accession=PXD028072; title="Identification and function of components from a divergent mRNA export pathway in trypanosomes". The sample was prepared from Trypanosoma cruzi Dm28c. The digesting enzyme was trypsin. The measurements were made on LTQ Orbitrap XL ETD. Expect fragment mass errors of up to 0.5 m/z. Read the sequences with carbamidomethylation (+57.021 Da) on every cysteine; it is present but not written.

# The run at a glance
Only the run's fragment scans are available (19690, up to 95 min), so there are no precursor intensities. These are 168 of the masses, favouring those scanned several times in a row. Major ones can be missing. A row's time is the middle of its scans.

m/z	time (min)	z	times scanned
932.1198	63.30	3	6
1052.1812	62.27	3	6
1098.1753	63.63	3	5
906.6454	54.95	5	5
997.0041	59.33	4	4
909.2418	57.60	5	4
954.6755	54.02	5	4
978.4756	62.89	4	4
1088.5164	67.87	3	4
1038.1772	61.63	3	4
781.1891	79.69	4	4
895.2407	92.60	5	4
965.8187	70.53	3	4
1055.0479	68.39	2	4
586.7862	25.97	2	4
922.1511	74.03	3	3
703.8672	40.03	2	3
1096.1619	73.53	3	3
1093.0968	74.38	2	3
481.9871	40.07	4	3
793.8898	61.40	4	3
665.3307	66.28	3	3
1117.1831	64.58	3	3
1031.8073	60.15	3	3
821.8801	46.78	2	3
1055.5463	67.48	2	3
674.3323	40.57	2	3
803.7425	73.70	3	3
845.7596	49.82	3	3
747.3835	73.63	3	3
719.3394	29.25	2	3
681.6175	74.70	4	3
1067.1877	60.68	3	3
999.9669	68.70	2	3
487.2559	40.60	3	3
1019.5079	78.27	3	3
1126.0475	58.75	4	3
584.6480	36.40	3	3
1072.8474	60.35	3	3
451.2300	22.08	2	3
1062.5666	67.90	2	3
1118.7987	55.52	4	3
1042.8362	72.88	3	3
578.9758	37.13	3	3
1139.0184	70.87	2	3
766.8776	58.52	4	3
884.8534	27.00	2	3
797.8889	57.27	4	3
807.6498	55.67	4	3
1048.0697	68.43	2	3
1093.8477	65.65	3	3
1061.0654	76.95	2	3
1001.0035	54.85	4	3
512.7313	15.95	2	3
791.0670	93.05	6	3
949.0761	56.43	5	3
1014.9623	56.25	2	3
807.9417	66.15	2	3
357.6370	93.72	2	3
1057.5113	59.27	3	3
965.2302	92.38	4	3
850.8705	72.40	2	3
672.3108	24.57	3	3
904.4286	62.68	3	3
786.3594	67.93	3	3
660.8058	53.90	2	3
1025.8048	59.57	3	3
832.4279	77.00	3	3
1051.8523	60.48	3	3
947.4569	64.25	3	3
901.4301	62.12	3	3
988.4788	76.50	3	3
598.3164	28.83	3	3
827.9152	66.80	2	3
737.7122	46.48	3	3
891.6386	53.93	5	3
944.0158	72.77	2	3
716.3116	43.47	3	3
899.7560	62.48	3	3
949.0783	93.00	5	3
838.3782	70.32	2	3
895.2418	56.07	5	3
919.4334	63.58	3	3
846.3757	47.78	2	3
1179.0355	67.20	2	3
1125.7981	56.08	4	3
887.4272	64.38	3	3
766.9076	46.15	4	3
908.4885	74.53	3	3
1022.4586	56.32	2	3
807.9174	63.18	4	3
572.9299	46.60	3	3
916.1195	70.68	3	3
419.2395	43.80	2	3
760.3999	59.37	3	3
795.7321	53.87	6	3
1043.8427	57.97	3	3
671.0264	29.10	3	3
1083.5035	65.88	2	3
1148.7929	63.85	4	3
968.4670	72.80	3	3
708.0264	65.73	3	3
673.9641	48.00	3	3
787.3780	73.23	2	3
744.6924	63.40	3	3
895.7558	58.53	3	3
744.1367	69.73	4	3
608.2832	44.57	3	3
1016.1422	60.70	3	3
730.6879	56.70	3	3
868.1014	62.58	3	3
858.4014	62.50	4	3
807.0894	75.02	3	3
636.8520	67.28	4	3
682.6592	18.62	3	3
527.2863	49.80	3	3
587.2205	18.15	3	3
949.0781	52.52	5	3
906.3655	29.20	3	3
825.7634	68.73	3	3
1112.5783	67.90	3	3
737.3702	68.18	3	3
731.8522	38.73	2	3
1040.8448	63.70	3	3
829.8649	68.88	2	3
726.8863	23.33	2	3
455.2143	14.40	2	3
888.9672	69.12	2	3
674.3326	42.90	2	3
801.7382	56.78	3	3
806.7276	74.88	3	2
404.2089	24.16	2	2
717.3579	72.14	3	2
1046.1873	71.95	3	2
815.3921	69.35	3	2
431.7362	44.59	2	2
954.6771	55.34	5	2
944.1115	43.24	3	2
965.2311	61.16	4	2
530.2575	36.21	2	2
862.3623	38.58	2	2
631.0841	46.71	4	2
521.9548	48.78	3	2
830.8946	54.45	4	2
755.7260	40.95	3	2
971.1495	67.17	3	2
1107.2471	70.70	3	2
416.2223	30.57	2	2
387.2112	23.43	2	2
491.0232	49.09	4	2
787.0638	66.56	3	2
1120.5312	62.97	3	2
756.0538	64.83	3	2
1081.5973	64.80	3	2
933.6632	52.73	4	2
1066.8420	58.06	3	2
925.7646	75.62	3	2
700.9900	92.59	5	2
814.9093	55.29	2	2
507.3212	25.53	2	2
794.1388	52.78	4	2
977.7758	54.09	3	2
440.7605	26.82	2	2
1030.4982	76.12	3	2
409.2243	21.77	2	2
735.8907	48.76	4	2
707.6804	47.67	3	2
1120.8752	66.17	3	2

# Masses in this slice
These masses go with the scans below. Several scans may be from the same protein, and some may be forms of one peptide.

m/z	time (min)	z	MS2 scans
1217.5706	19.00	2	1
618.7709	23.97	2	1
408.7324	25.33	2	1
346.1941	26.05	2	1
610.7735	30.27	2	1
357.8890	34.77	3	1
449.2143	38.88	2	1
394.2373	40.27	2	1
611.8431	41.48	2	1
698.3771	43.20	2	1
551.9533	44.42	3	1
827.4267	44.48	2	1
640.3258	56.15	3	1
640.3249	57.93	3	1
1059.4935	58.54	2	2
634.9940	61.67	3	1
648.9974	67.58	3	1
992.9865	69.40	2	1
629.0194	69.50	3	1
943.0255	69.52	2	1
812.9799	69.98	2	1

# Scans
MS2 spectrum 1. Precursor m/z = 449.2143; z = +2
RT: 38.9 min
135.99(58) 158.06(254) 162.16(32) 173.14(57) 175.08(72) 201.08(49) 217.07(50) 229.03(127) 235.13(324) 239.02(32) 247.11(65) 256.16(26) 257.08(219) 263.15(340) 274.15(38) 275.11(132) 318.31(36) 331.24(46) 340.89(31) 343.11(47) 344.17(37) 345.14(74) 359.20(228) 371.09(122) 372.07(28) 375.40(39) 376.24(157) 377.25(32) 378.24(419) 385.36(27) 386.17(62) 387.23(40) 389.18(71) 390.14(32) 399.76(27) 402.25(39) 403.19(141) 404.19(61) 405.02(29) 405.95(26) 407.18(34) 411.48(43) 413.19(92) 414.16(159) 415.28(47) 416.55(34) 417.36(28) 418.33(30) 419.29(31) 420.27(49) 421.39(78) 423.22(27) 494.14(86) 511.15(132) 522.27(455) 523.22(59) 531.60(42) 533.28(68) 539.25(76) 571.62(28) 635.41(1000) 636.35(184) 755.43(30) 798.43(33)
Ions assigned: no assignments
ID: unassigned

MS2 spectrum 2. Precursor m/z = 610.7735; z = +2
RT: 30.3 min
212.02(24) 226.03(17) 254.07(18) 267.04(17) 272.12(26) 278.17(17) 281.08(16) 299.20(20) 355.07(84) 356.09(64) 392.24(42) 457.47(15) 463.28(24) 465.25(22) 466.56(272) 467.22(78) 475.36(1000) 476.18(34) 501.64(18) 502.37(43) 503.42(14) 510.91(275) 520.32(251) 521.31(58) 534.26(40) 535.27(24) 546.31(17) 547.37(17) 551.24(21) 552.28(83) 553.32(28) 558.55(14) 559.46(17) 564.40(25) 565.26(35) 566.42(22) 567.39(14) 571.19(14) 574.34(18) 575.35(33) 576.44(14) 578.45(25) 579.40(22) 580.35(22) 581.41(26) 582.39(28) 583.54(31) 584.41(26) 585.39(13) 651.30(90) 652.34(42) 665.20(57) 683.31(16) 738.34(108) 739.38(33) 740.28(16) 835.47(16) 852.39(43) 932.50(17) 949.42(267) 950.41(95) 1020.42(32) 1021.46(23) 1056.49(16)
Ions assigned:
  278.17 y2 +MK
  392.24 y3 +N
  463.28 y4 +A
  520.32 y5 +G
  651.30 y6 +M
  738.34 y7 +S
  852.39 y8 +N
  949.42 y9 +P
  475.36 y9^2
  1020.42 y10 +A
  510.91 y10^2
  272.12 b3 +EAA
  465.25 b5-H2O
  552.28 b6-H2O
  521.31 y5 13C
  652.34 y6 13C
  739.38 y7 13C
  950.41 y9 13C
  1021.46 y10 13C
ID: EAAPNSMGANMK
Certainty: very strong
Alternative assignments: none close
From: Putative 60S ribosomal protein L12 (C3747_1g62, A0A2V2XPH2)

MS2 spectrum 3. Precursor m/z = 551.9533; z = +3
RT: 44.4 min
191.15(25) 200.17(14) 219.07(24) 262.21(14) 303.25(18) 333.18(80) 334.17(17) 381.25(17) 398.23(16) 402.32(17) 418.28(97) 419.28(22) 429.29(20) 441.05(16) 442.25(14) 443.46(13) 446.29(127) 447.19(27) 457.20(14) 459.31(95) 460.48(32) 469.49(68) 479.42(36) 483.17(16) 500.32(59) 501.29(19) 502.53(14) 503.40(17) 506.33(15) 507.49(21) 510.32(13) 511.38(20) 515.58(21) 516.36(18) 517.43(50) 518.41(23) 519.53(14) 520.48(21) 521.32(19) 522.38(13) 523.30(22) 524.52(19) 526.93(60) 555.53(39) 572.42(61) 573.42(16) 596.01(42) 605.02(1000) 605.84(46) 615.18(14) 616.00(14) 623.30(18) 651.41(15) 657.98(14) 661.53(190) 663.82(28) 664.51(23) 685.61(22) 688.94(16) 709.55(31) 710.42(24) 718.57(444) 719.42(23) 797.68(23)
Ions assigned:
  459.31 y5
  572.42 y6 +I
  469.49 y10^2
  526.93 y11^2 +D
  605.02 y13^2 +VG
  661.53 y14^2 +I
  718.57 y15^2 +N
  219.07 b2 +AF
  333.18 b3 +N
  446.29 b4 +I
  191.15 a2
  418.28 a4
  447.19 b4 13C
  460.48 y5 13C
  573.42 y6 13C
ID: AFNIVGDGNGHIGVGAR
Certainty: very strong
Alternative assignments: none close
From: Small ribosomal subunit protein uS5 (C3747_18g54, A0A2V2W4C7)

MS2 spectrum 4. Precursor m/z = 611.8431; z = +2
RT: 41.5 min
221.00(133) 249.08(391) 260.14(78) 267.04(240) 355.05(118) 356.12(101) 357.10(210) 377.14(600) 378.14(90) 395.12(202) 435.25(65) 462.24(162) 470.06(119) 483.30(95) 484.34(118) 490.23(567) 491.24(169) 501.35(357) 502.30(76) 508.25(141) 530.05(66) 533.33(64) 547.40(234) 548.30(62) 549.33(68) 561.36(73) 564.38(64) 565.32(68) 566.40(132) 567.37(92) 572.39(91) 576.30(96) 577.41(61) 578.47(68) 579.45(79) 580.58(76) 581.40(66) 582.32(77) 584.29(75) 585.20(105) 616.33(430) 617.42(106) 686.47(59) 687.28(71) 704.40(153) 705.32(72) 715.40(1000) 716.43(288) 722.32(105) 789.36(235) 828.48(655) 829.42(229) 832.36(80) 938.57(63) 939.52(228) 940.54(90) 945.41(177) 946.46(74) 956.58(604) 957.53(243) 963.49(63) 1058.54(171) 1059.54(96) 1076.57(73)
Ions assigned:
  260.14 y2 +IK
  501.35 y4 +QL
  616.33 y5 +D
  715.40 y6 +V
  828.48 y7 +I
  956.58 y8 +Q
  547.40 y9^2 +H
  267.04 b2 +EH
  395.12 b3 +Q
  508.25 b4 +I
  722.32 b6 +VD
  963.49 b8 +QL
  483.30 y4-H2O
  484.34 y4-NH3
  938.57 y8-H2O
  939.52 y8-NH3
  249.08 b2-H2O
  377.14 b3-H2O
  490.23 b4-H2O
  704.40 b6-H2O
  832.36 b7-H2O
  945.41 b8-H2O
  1058.54 b9-H2O
  502.30 y4 13C
  617.42 y5 13C
  716.43 y6 13C
  829.42 y7 13C
  940.54 y8-NH3 13C
  957.53 y8 13C
ID: EHQIVDQLIK
Certainty: very strong
Alternative assignments: none close
From: Small ribosomal subunit protein uS5 (C3747_18g54, A0A2V2W4C7)

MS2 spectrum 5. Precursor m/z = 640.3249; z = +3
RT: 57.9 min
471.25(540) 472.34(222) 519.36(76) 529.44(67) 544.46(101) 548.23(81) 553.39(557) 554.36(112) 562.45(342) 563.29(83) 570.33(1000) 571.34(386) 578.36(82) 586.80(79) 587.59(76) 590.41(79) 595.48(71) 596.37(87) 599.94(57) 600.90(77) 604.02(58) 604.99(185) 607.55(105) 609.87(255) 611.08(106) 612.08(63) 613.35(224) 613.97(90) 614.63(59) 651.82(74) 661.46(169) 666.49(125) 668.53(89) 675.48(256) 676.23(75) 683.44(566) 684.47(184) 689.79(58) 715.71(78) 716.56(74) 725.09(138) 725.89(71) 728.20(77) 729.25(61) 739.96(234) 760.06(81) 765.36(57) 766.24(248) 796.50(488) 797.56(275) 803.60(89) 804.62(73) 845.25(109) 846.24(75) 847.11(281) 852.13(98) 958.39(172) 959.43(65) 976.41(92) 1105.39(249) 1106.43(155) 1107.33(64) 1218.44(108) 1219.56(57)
Ions assigned:
  471.25 y4
  570.33 y5 +V
  683.44 y6 +I
  796.50 y7 +L
  852.13 y14^2
  976.41 b8
  562.45 b9^2 +M(ox)
  675.48 b11^2 +LI
  725.09 b12^2 +V
  845.25 b7-H2O
  958.39 b8-H2O
  1105.39 b9-H2O
  609.87 b10-H2O^2
  553.39 b9-H2O^2 or y5-NH3
  666.49 b11-H2O^2 or y6-NH3
  571.34 y5 13C
  684.47 y6 13C
  797.56 y7 13C
  959.43 b8-H2O 13C
  1106.43 b9-H2O 13C
ID: ESDMRDELM(ox)LIVPVQK
Certainty: strong
Alternative assignments: none close
From: Small ribosomal subunit protein uS5 (C3747_18g54, A0A2V2W4C7)

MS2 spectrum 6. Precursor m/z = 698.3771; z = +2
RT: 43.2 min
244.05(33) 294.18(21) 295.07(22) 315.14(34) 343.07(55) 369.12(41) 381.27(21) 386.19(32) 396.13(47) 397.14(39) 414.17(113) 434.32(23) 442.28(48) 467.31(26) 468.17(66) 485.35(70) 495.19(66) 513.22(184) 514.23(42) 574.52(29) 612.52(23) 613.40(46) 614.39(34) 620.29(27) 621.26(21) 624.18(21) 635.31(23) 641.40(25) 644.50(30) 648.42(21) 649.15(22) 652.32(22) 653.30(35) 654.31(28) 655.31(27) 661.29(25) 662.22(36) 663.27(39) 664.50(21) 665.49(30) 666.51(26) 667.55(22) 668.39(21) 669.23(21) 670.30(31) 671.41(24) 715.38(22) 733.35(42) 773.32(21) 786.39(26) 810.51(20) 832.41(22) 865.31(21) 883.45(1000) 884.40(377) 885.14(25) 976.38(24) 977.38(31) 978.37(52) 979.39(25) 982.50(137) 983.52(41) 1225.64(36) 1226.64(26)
Ions assigned:
  244.05 y2 +PK
  315.14 y3 +A
  715.38 y7
  786.39 y8 +A
  883.45 y9 +P
  982.50 y10 +V
  1225.64 y13 +GGE
  414.17 b5
  513.22 b6 +V
  396.13 b5-H2O
  495.19 b6-H2O
  663.27 b8-H2O
  386.19 a5
  653.30 a8
  514.23 b6 13C
  884.40 y9 13C
  983.52 y10 13C
  1226.64 y13 13C
ID: AVGGEVPATAS(fo)LAPK
Certainty: weak
Alternative assignments: AVGGEVPAT(fo)ASLAPK (very weak)
Same sequence; the site is what is uncertain.
From: Putative 60S ribosomal protein L12 (C3747_1g62, A0A2V2XPH2)

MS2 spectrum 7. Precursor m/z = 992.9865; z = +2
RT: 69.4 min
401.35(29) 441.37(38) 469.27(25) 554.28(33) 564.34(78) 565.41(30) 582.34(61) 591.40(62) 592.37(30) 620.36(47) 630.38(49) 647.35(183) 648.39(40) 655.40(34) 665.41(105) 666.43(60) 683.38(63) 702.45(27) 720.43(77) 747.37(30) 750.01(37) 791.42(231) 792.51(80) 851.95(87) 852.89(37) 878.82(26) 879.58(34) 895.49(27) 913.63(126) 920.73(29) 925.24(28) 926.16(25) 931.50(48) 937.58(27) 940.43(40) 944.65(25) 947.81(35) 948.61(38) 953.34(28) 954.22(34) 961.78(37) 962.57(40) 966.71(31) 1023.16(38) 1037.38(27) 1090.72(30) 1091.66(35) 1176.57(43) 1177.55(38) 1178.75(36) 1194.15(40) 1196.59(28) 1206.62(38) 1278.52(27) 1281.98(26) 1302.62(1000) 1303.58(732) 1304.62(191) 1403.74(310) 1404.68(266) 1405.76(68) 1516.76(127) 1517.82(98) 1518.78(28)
Ions assigned:
  591.40 y5
  720.43 y6 +E
  791.42 y7 +A
  1090.72 y9 +LW
  1302.62 y11 +PD
  1403.74 y12 +T
  1516.76 y13 +L
  469.27 b4
  582.34 b5 +L
  683.38 b6 +T
  895.49 b8 +PD
  851.95 y15-H2O^2
  564.34 b5-H2O
  665.41 b6-H2O
  1176.57 b10-H2O
  554.28 a5
  655.40 a6
  565.41 b5-H2O 13C
  592.37 y5 13C
  666.43 b6-H2O 13C
  792.51 y7 13C
  1177.55 b10-H2O 13C
  1303.58 y11 13C
  1404.68 y12 13C
  1517.82 y13 13C
ID: TYGFLTPDLWAETEVSR
Certainty: strong
Alternative assignments: none close
From: Small ribosomal subunit protein uS5 (C3747_18g54, A0A2V2W4C7)

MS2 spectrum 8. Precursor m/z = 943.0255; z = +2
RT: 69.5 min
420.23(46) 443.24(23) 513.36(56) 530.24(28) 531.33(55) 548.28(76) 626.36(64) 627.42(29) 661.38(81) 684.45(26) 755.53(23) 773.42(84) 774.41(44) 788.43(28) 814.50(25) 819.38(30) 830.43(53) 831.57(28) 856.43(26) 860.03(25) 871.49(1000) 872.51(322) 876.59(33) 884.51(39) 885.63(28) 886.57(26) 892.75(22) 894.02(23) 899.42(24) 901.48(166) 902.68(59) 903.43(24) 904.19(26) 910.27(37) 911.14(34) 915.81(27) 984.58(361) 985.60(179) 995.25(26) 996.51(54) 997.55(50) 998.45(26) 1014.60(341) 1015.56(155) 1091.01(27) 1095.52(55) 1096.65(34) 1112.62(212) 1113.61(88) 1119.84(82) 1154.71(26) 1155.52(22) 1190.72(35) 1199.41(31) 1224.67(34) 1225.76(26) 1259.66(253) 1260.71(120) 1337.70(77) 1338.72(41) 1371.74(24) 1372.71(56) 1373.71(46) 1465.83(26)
Ions assigned:
  420.23 y4
  548.28 y5 +Q
  661.38 y6 +I
  774.41 y7 +L
  871.49 y8 +P
  984.58 y9 +L
  1112.62 y10 +Q
  1259.66 y11 +F
  1372.71 y12 +L
  513.36 b5
  626.36 b6 +L
  773.42 b7 +F
  901.48 b8 +Q
  1014.60 b9 +L
  1224.67 b11 +PL
  1337.70 b12 +I
  1465.83 b13 +Q
  530.24 y5-H2O
  531.33 y5-NH3
  1095.52 y10-NH3
  755.53 b7-H2O
  884.51 b8-NH3
  996.51 b9-H2O
  627.42 b6 13C
  872.51 y8 13C
  885.63 b8-NH3 13C
  902.68 b8 13C
  985.60 y9 13C
  1015.56 b9 13C
  1096.65 y10-NH3 13C
  1113.61 y10 13C
  1225.76 b11 13C
  1260.71 y11 13C
  1338.72 b12 13C
  1373.71 y12 13C
ID: AIAEQLFQLPLIQSGEK
Certainty: very strong
Alternative assignments: none close
From: Phosphoribosylpyrophosphate synthetase (TCDM_02885, V5BUT4)

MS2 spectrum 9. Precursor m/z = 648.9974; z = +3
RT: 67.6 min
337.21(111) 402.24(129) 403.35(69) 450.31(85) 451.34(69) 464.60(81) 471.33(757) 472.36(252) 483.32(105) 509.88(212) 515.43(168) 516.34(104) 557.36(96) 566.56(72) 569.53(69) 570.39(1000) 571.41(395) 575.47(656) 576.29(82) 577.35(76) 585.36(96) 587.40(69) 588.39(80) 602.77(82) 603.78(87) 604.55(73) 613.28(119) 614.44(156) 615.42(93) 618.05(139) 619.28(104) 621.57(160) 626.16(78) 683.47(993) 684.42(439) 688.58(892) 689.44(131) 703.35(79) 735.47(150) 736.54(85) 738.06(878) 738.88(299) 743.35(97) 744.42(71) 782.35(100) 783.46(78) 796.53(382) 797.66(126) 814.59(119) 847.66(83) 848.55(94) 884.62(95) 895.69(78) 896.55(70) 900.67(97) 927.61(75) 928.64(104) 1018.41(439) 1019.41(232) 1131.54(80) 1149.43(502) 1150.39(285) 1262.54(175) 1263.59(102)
Ions assigned:
  471.33 y4
  570.39 y5 +V
  683.47 y6 +I
  796.53 y7 +L
  927.61 y8 +M
  464.60 y8^2
  585.36 y10^2 +EL
  895.69 y15^2
  1018.41 b8
  509.88 b8^2
  1149.43 b9 +M
  575.47 b9^2
  1262.54 b10 +L
  688.58 b11^2 +I
  738.06 b12^2 +V
  1131.54 b9-H2O
  472.36 y4 13C
  571.41 y5 13C
  684.42 y6 13C
  797.66 y7 13C
  1019.41 b8 13C
  1150.39 b9 13C
  1263.59 b10 13C
ID: (+26)-ESDM(ox)RDELMLIVPVQK
Certainty: very weak
Alternative assignments: none close
From: Small ribosomal subunit protein uS5 (C3747_18g54, A0A2V2W4C7), if the peptide is right

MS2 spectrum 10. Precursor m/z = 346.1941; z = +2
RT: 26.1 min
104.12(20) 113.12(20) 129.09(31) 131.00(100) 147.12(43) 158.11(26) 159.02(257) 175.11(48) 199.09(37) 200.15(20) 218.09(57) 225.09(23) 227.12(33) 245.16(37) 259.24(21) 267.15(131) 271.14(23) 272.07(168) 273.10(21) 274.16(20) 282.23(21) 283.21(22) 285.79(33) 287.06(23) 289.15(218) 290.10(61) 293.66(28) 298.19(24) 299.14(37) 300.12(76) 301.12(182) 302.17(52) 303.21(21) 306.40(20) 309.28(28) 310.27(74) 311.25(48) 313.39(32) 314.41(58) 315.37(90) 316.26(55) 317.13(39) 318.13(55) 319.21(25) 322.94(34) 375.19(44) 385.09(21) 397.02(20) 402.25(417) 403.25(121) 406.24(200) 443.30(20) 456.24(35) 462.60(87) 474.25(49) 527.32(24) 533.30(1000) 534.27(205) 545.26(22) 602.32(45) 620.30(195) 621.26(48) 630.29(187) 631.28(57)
Ions assigned:
  147.12 y1 +K
  218.09 y2 +A
  289.15 y3 +A
  402.25 y4 +I
  533.30 y5 +M
  267.15 y5^2
  620.30 y6 +S
  159.02 b2 +AS
  290.10 b3 +M
  474.25 b5 +IA
  545.26 b6 +A
  129.09 y1-H2O
  271.14 y3-H2O
  602.32 y6-H2O
  272.07 b3-H2O
  456.24 b5-H2O
  527.32 b6-H2O
  131.00 a2
  104.12 Imm-M
  534.27 y5 13C
  621.26 y6 13C
ID: ASMIAAK
Certainty: very strong
Alternative assignments: none close
From: Small ribosomal subunit protein uS5 (C3747_18g54, A0A2V2W4C7)

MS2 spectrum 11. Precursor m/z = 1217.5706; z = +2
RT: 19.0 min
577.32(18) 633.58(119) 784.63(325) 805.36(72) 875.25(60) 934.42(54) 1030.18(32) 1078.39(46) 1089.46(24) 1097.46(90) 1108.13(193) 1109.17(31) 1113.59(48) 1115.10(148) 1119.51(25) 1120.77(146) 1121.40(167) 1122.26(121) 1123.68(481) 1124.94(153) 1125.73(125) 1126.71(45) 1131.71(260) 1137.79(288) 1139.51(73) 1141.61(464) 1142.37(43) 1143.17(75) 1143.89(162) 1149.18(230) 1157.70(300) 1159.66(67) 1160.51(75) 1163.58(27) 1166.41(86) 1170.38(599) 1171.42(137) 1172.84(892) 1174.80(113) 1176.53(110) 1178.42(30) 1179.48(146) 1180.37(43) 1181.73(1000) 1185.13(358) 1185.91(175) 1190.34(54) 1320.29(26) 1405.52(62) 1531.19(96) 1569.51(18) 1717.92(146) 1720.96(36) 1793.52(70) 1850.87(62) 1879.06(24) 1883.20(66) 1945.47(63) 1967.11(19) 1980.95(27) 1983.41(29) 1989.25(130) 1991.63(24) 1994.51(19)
Ions assigned: no assignments
ID: unidentified

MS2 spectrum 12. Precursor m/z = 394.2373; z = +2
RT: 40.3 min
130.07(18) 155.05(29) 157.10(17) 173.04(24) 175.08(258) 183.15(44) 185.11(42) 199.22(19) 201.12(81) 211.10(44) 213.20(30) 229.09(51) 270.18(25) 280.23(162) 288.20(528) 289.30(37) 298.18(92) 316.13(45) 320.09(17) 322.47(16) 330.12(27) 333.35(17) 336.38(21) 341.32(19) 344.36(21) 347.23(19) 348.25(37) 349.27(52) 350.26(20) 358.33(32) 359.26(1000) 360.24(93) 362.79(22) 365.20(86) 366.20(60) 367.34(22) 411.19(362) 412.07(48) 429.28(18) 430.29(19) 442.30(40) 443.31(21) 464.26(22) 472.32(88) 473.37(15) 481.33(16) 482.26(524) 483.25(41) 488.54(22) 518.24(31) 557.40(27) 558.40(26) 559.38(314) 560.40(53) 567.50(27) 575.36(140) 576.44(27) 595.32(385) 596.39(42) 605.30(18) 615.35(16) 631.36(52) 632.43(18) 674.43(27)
Ions assigned:
  175.08 y1 +R
  288.20 y2 +I
  359.26 y3 +A
  472.32 y4 +L
  559.38 y5 +S
  280.23 y5^2
  229.09 b2 +EV
  316.13 b3 +S
  270.18 y2-H2O
  211.10 b2-H2O
  298.18 b3-H2O
  411.19 b4-H2O
  482.26 b5-H2O
  595.32 b6-H2O
  201.12 a2
  360.24 y3 13C
  412.07 b4-H2O 13C
  473.37 y4 13C
  483.25 b5-H2O 13C
  560.40 y5 13C
  596.39 b6-H2O 13C
ID: EVSLAIR
Certainty: strong
Alternative assignments: none close
From: Small ribosomal subunit protein uS5 (C3747_18g54, A0A2V2W4C7)

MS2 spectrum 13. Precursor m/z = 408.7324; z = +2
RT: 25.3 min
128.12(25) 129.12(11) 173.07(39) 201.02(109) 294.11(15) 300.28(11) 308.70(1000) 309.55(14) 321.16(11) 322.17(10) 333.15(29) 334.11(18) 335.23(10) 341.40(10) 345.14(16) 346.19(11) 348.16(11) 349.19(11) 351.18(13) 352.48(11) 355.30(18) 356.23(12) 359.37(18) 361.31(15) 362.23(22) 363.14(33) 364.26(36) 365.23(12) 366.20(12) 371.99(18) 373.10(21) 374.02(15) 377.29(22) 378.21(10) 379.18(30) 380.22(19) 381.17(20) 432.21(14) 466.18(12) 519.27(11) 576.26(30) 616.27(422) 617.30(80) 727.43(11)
Ions assigned:
  333.15 y3 +ASR
  616.27 y6 +PSV
  308.70 y6^2
  201.02 b2 +VT
  173.07 a2
  617.30 y6 13C
ID: VTPSVASR
Certainty: very strong
Alternative assignments: none close
From: Putative 60S ribosomal protein L12 (C3747_1g62, A0A2V2XPH2)

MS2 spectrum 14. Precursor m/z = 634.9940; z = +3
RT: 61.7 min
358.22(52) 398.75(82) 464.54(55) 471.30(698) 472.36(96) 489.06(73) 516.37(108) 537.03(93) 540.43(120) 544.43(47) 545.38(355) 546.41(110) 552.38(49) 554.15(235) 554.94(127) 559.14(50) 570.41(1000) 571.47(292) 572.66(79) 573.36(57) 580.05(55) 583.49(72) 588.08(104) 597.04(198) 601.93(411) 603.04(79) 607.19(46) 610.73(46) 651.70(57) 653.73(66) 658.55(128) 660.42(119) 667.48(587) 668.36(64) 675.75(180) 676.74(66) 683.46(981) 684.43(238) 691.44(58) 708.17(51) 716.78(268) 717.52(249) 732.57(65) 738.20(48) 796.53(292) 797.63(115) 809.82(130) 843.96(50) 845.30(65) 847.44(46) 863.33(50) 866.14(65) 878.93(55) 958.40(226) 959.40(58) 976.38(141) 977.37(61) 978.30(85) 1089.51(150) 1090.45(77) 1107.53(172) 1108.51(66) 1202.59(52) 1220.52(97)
Relative to scan 5, the neutral mass is about 15.99 Da lighter. Shared peaks include scan 5's b8, y4, y5, y6 and y7. Moved by the same mass, divided by the ion's charge: that scan's b9^2 to 554.15, b11^2 to 667.48, b12^2 to 716.78, y14^2 to 843.96.
Ions assigned:
  471.30 y4
  570.41 y5 +V
  683.46 y6 +I
  796.53 y7 +L
  398.75 y7^2
  464.54 y8^2 +M
  843.96 y14^2
  863.33 b7
  976.38 b8 +L
  1107.53 b9 +M
  554.15 b9^2
  1220.52 b10 +L
  610.73 b10^2
  667.48 b11^2 +I
  716.78 b12^2 +V
  552.38 y5-H2O
  845.30 b7-H2O
  958.40 b8-H2O
  545.38 b9-H2O^2
  1202.59 b10-H2O
  601.93 b10-H2O^2
  658.55 b11-H2O^2
  472.36 y4 13C
  571.47 y5 13C
  684.43 y6 13C
  797.63 y7 13C
  977.37 b8 13C
  1108.51 b9 13C
ID: ESDMRDELMLIVPVQK
Certainty: very strong
Alternative assignments: none close
From: Small ribosomal subunit protein uS5 (C3747_18g54, A0A2V2W4C7)

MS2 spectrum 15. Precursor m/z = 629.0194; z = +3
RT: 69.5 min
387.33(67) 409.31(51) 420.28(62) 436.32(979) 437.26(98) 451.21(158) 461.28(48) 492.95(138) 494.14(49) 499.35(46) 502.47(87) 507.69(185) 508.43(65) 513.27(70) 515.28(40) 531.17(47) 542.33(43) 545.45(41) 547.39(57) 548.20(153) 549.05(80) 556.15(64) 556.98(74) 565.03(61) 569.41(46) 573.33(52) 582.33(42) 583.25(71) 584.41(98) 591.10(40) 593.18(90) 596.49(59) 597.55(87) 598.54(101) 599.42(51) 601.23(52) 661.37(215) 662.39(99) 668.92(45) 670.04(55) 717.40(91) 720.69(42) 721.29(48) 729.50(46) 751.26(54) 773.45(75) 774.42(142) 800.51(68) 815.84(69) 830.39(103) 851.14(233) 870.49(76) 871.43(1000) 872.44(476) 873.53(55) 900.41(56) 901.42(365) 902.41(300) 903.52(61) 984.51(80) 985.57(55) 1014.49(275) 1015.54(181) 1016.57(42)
Same neutral mass as scan 8, in a different charge state and at about the same time. Recurring here: that scan's b8, b9, y4, y5, y6, y7, y8 and y9.
Ions assigned:
  420.28 y4
  548.20 y5 +Q
  661.37 y6 +I
  774.42 y7 +L
  871.43 y8 +P
  436.32 y8^2
  984.51 y9 +L
  492.95 y9^2
  851.14 y15^2
  513.27 b5
  773.45 b7 +LF
  901.42 b8 +Q
  451.21 b8^2
  1014.49 b9 +L
  507.69 b9^2
  531.17 y5-NH3
  662.39 y6 13C
  872.44 y8 13C
  985.57 y9 13C
  1015.54 b9 13C
ID: AIAEQLFQLPLIQSGEK
Certainty: very strong
Alternative assignments: none close
From: Phosphoribosylpyrophosphate synthetase (TCDM_02885, V5BUT4)

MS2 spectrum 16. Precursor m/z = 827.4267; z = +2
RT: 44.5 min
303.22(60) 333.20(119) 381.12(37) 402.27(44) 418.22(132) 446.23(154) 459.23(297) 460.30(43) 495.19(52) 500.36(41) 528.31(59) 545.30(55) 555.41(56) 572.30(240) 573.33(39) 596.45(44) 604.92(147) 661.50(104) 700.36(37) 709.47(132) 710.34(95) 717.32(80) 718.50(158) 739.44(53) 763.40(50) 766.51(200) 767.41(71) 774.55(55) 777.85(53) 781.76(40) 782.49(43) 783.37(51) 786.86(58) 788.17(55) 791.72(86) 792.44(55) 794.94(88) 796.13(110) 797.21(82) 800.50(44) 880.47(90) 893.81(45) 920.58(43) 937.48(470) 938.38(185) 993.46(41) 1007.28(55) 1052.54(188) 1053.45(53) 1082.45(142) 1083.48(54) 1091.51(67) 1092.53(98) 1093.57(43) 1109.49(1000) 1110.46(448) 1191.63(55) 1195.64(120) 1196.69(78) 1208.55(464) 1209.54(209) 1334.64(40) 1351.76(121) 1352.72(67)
The same neutral mass as scan 3, in a different charge state and at about the same time. The peaks in common include that scan's b3, b4, y5, y6, y13^2, y14^2 and y15^2.
Ions assigned:
  303.22 y3 +GAR
  402.27 y4 +V
  459.23 y5 +G
  572.30 y6 +I
  709.47 y7 +H
  766.51 y8 +G
  880.47 y9 +N
  937.48 y10 +G
  1052.54 y11 +D
  1109.49 y12 +G
  1208.55 y13 +V
  604.92 y13^2
  661.50 y14^2 +I
  718.50 y15^2 +N
  333.20 b3 +AFN
  446.23 b4 +I
  545.30 b5 +V
  717.32 b7 +GD
  1082.45 b11
  1195.64 b12 +I
  1351.76 b14 +GV
  1091.51 y12-H2O
  1092.53 y12-NH3
  1191.63 y13-NH3
  528.31 b5-NH3
  700.36 b7-NH3
  1334.64 b14-NH3
  418.22 a4
  460.30 y5 13C
  573.33 y6 13C
  767.41 y8 13C
  938.38 y10 13C
  1053.45 y11 13C
  1083.48 b11 13C
  1093.57 y12-NH3 13C
  1110.46 y12 13C
  1196.69 b12 13C
  1209.54 y13 13C
  1352.72 b14 13C
ID: AFNIVGDGNGHIGVGAR
Certainty: very strong
Alternative assignments: none close
From: Small ribosomal subunit protein uS5 (C3747_18g54, A0A2V2W4C7)

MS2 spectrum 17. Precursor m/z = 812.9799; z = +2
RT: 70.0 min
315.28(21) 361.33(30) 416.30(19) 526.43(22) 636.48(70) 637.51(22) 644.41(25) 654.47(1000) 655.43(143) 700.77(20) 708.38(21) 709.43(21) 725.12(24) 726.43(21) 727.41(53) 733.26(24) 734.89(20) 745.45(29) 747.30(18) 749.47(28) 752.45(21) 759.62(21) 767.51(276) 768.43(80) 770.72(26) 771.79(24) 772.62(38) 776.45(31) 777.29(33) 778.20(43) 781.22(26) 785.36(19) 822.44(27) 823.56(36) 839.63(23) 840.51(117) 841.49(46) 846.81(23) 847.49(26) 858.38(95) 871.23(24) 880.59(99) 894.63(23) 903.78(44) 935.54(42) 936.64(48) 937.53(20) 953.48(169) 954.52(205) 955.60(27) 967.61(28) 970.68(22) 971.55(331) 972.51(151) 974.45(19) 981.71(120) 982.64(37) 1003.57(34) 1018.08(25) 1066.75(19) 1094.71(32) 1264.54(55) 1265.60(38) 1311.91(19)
Ions assigned:
  361.33 y3 +LTK
  654.47 y6 +PPV
  767.51 y7 +I
  880.59 y8 +L
  981.71 y9 +T
  1094.71 y10 +L
  315.28 b3 +NSL
  416.30 b4 +T
  644.41 b6 +DL
  745.45 b7 +T
  858.38 b8 +L
  971.55 b9 +I
  636.48 y6-H2O
  749.47 y7-H2O
  727.41 b7-H2O
  840.51 b8-H2O
  953.48 b9-H2O
  954.52 b9-NH3
  637.51 y6-H2O 13C
  655.43 y6 13C
  768.43 y7 13C
  955.60 b9-NH3 13C
  972.51 b9 13C
  982.64 y9 13C
ID: NSLTDLTLIPPVLTK
Certainty: very strong
Alternative assignments: none close
From: Phosphoribosylpyrophosphate synthetase (TCDM_02885, V5BUT4)

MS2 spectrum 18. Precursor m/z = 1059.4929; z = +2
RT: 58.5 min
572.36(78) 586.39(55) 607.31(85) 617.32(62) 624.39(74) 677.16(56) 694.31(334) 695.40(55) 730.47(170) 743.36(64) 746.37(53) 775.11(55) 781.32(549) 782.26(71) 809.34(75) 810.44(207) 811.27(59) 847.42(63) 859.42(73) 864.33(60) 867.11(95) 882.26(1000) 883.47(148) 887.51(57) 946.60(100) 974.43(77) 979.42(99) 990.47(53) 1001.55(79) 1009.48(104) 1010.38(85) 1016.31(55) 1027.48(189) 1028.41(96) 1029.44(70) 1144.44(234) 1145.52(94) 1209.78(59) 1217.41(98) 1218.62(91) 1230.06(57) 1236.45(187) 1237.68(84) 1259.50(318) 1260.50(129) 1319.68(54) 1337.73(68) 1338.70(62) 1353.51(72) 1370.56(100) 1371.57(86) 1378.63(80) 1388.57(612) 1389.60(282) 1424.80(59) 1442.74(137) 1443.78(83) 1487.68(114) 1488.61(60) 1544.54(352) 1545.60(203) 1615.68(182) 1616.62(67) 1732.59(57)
Ions assigned:
  607.31 y5
  694.31 y6 +S
  781.32 y7 +S
  882.26 y8 +T
  1144.44 y10 +VY
  1259.50 y11 +D
  1388.57 y12 +E
  1487.68 y13 +V
  1544.54 y14 +G
  1615.68 y15 +A
  946.60 y17^2 +EF
  730.47 b7
  859.42 b8 +E
  974.43 b9 +D
  1236.45 b11 +VY
  1337.73 b12 +T
  1424.80 b13 +S
  677.16 y6-NH3
  864.33 y8-H2O
  1027.48 y9-H2O
  1370.56 y12-H2O
  1319.68 b12-H2O
  695.40 y6 13C
  782.26 y7 13C
  1145.52 y10 13C
  1260.50 y11 13C
  1338.70 b12 13C
  1389.60 y12 13C
  1488.61 y13 13C
  1545.60 y14 13C
  1616.62 y15 13C
ID: ILEFAGVEDVYTSSCGNTR
Certainty: very strong
Alternative assignments: none close
From: Small ribosomal subunit protein uS5 (C3747_18g54, A0A2V2W4C7)

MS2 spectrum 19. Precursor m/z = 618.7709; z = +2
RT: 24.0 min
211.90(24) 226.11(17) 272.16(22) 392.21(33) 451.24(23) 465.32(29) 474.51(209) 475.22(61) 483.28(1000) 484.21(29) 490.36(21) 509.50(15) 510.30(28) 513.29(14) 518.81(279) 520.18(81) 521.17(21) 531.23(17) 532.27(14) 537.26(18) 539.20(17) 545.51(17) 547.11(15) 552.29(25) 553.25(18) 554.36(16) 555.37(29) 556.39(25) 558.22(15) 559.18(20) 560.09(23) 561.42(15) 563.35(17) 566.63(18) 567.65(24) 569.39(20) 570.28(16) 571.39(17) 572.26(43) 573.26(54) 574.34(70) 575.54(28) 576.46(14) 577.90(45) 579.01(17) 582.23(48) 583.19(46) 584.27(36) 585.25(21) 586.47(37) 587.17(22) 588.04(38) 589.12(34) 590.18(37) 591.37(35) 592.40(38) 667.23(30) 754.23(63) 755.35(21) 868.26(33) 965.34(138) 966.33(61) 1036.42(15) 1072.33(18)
Against scan 2, the neutral mass is about 15.99 Da heavier. Shared peaks include that scan's b3, y3 and y5. Shifted by that mass, divided by the ion's charge: scan 2's y6 to 667.23, y7 to 754.23, y8 to 868.26, y9 to 965.34, y10^2 to 518.81.
Ions assigned:
  392.21 y3 +NMK
  520.18 y5 +GA
  667.23 y6 +M(ox)
  754.23 y7 +S
  868.26 y8 +N
  965.34 y9 +P
  518.81 y10^2 +A
  272.16 b3 +EAA
  552.29 b6-H2O
  474.51 y9-H2O^2 or y9-NH3^2
  483.28 y9^2 or b5
  521.17 y5 13C
  755.35 y7 13C
  966.33 y9 13C
ID: EAAPNSM(ox)GANMK
Certainty: very strong
Alternative assignments: none close
From: Putative 60S ribosomal protein L12 (C3747_1g62, A0A2V2XPH2)

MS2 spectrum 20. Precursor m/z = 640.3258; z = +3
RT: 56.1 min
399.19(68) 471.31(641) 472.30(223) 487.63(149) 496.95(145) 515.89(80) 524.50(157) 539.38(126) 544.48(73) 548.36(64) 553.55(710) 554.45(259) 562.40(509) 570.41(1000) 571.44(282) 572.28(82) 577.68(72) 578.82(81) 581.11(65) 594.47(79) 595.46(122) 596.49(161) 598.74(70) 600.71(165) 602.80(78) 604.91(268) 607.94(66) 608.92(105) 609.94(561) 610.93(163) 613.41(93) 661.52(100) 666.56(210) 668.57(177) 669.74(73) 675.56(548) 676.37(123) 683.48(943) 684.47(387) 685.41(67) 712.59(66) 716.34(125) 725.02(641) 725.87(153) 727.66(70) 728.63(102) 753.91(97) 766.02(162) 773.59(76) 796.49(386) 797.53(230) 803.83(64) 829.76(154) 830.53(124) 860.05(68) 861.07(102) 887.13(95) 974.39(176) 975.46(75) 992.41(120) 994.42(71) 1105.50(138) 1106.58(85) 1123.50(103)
The same precursor as scan 5, but 2 min earlier. A modification may sit on another residue here, which would move the fragments between the two sites. Shared peaks include that scan's b9^2, b11^2, b12^2, y4, y5, y6 and y7.
Ions assigned:
  471.31 y4
  570.41 y5 +V
  683.48 y6 +I
  796.49 y7 +L
  992.41 b8
  496.95 b8^2
  1123.50 b9 +M
  562.40 b9^2
  675.56 b11^2 +LI
  725.02 b12^2 +V
  773.59 b13^2 +P
  887.13 b15^2 +VQ
  974.39 b8-H2O
  609.94 b10-H2O^2
  666.56 b11-H2O^2 or y6-NH3
  472.30 y4 13C
  571.44 y5 13C
  684.47 y6 13C
  797.53 y7 13C
  975.46 b8-H2O 13C
ID: ESDM(ox)RDELMLIVPVQK
Certainty: strong
Alternative assignments: ESDMRDELM(ox)LIVPVQK (very weak)
Same sequence; the site is what is uncertain.
From: Small ribosomal subunit protein uS5 (C3747_18g54, A0A2V2W4C7)

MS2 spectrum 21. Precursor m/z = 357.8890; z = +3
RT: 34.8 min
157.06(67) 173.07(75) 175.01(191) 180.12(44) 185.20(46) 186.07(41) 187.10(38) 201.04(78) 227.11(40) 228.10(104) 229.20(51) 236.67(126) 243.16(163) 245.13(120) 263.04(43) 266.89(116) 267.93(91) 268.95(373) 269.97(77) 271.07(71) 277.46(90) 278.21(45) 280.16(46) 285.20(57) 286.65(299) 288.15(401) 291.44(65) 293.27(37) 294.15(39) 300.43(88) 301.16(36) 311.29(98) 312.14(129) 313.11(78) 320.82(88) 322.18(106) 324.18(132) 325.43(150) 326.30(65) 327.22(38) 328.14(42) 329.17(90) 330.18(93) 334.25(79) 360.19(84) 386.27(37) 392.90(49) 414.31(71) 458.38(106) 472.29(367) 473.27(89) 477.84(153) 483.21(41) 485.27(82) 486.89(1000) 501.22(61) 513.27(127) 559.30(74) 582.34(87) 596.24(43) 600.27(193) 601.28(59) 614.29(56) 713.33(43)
Compared with scan 12, the neutral mass is about 284.19 Da heavier. The peaks in common include scan 12's y1, y2, y4, y5 and y5^2. Shifted by that mass: scan 12's b2 to 513.27 (b5 here), b3 to 600.27 (b6 here).
Ions assigned:
  175.01 y1 +R
  288.15 y2 +I
  472.29 y4 +LA
  236.67 y4^2
  559.30 y5 +S
  280.16 y5^2
  330.18 y6^2 +V
  458.38 y8^2 +KE
  486.89 y9^2 +G
  285.20 b3 +VGK
  414.31 b4 +E
  513.27 b5 +V
  600.27 b6 +S
  713.33 b7 +L
  320.82 y6-H2O^2
  473.27 y4 13C
  601.28 b6 13C
ID: VGKEVSLAIR
Certainty: very strong
Alternative assignments: none close
From: Small ribosomal subunit protein uS5 (C3747_18g54, A0A2V2W4C7)

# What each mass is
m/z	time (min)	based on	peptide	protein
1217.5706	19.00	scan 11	not assigned	-
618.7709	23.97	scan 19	EAAPNSM(ox)GANMK	Putative 60S ribosomal protein L12 (A0A2V2XPH2)
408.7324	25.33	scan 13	VTPSVASR	Putative 60S ribosomal protein L12 (A0A2V2XPH2)
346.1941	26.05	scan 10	ASMIAAK	Small ribosomal subunit protein uS5 (A0A2V2W4C7)
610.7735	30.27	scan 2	EAAPNSMGANMK	Putative 60S ribosomal protein L12 (A0A2V2XPH2)
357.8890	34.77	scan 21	VGKEVSLAIR	Small ribosomal subunit protein uS5 (A0A2V2W4C7)
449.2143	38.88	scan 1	not assigned	-
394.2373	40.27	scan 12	EVSLAIR	Small ribosomal subunit protein uS5 (A0A2V2W4C7)
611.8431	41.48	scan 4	EHQIVDQLIK	Small ribosomal subunit protein uS5 (A0A2V2W4C7)
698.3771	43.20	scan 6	AVGGEVPATAS(fo)LAPK (site uncertain)	Putative 60S ribosomal protein L12 (A0A2V2XPH2)
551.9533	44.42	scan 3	AFNIVGDGNGHIGVGAR	Small ribosomal subunit protein uS5 (A0A2V2W4C7)
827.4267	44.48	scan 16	AFNIVGDGNGHIGVGAR	Small ribosomal subunit protein uS5 (A0A2V2W4C7)
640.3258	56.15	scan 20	ESDM(ox)RDELMLIVPVQK (site uncertain)	Small ribosomal subunit protein uS5 (A0A2V2W4C7)
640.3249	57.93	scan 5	ESDMRDELM(ox)LIVPVQK	Small ribosomal subunit protein uS5 (A0A2V2W4C7)
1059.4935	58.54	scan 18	ILEFAGVEDVYTSSCGNTR	Small ribosomal subunit protein uS5 (A0A2V2W4C7)
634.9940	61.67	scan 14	ESDMRDELMLIVPVQK	Small ribosomal subunit protein uS5 (A0A2V2W4C7)
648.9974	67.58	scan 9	(+26)-ESDM(ox)RDELMLIVPVQK (only a guess)	Small ribosomal subunit protein uS5 (A0A2V2W4C7), if the peptide is right
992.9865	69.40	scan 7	TYGFLTPDLWAETEVSR	Small ribosomal subunit protein uS5 (A0A2V2W4C7)
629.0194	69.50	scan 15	AIAEQLFQLPLIQSGEK	Phosphoribosylpyrophosphate synthetase (V5BUT4)
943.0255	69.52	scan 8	AIAEQLFQLPLIQSGEK	Phosphoribosylpyrophosphate synthetase (V5BUT4)
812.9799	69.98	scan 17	NSLTDLTLIPPVLTK	Phosphoribosylpyrophosphate synthetase (V5BUT4)

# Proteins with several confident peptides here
- Scans 2, 6, 13 and 19: 3 peptides of Putative 60S ribosomal protein L12 (C3747_1g62, A0A2V2XPH2). These scans cover residues 17-31, 73-80 and 115-126 of its 164 residues.
- Scans 3, 4, 5, 7, 10, 12, 14, 16, 18, 20 and 21: 8 peptides of Small ribosomal subunit protein uS5 (C3747_18g54, A0A2V2W4C7). These scans cover residues 70-95, 107-140, 194-212 and 228-244 of its 263 residues. Scan 9 may belong here too.
- Scans 8, 15 and 17: 2 peptides of Phosphoribosylpyrophosphate synthetase (TCDM_02885, V5BUT4). These scans cover residues 424-455 of its 883 residues.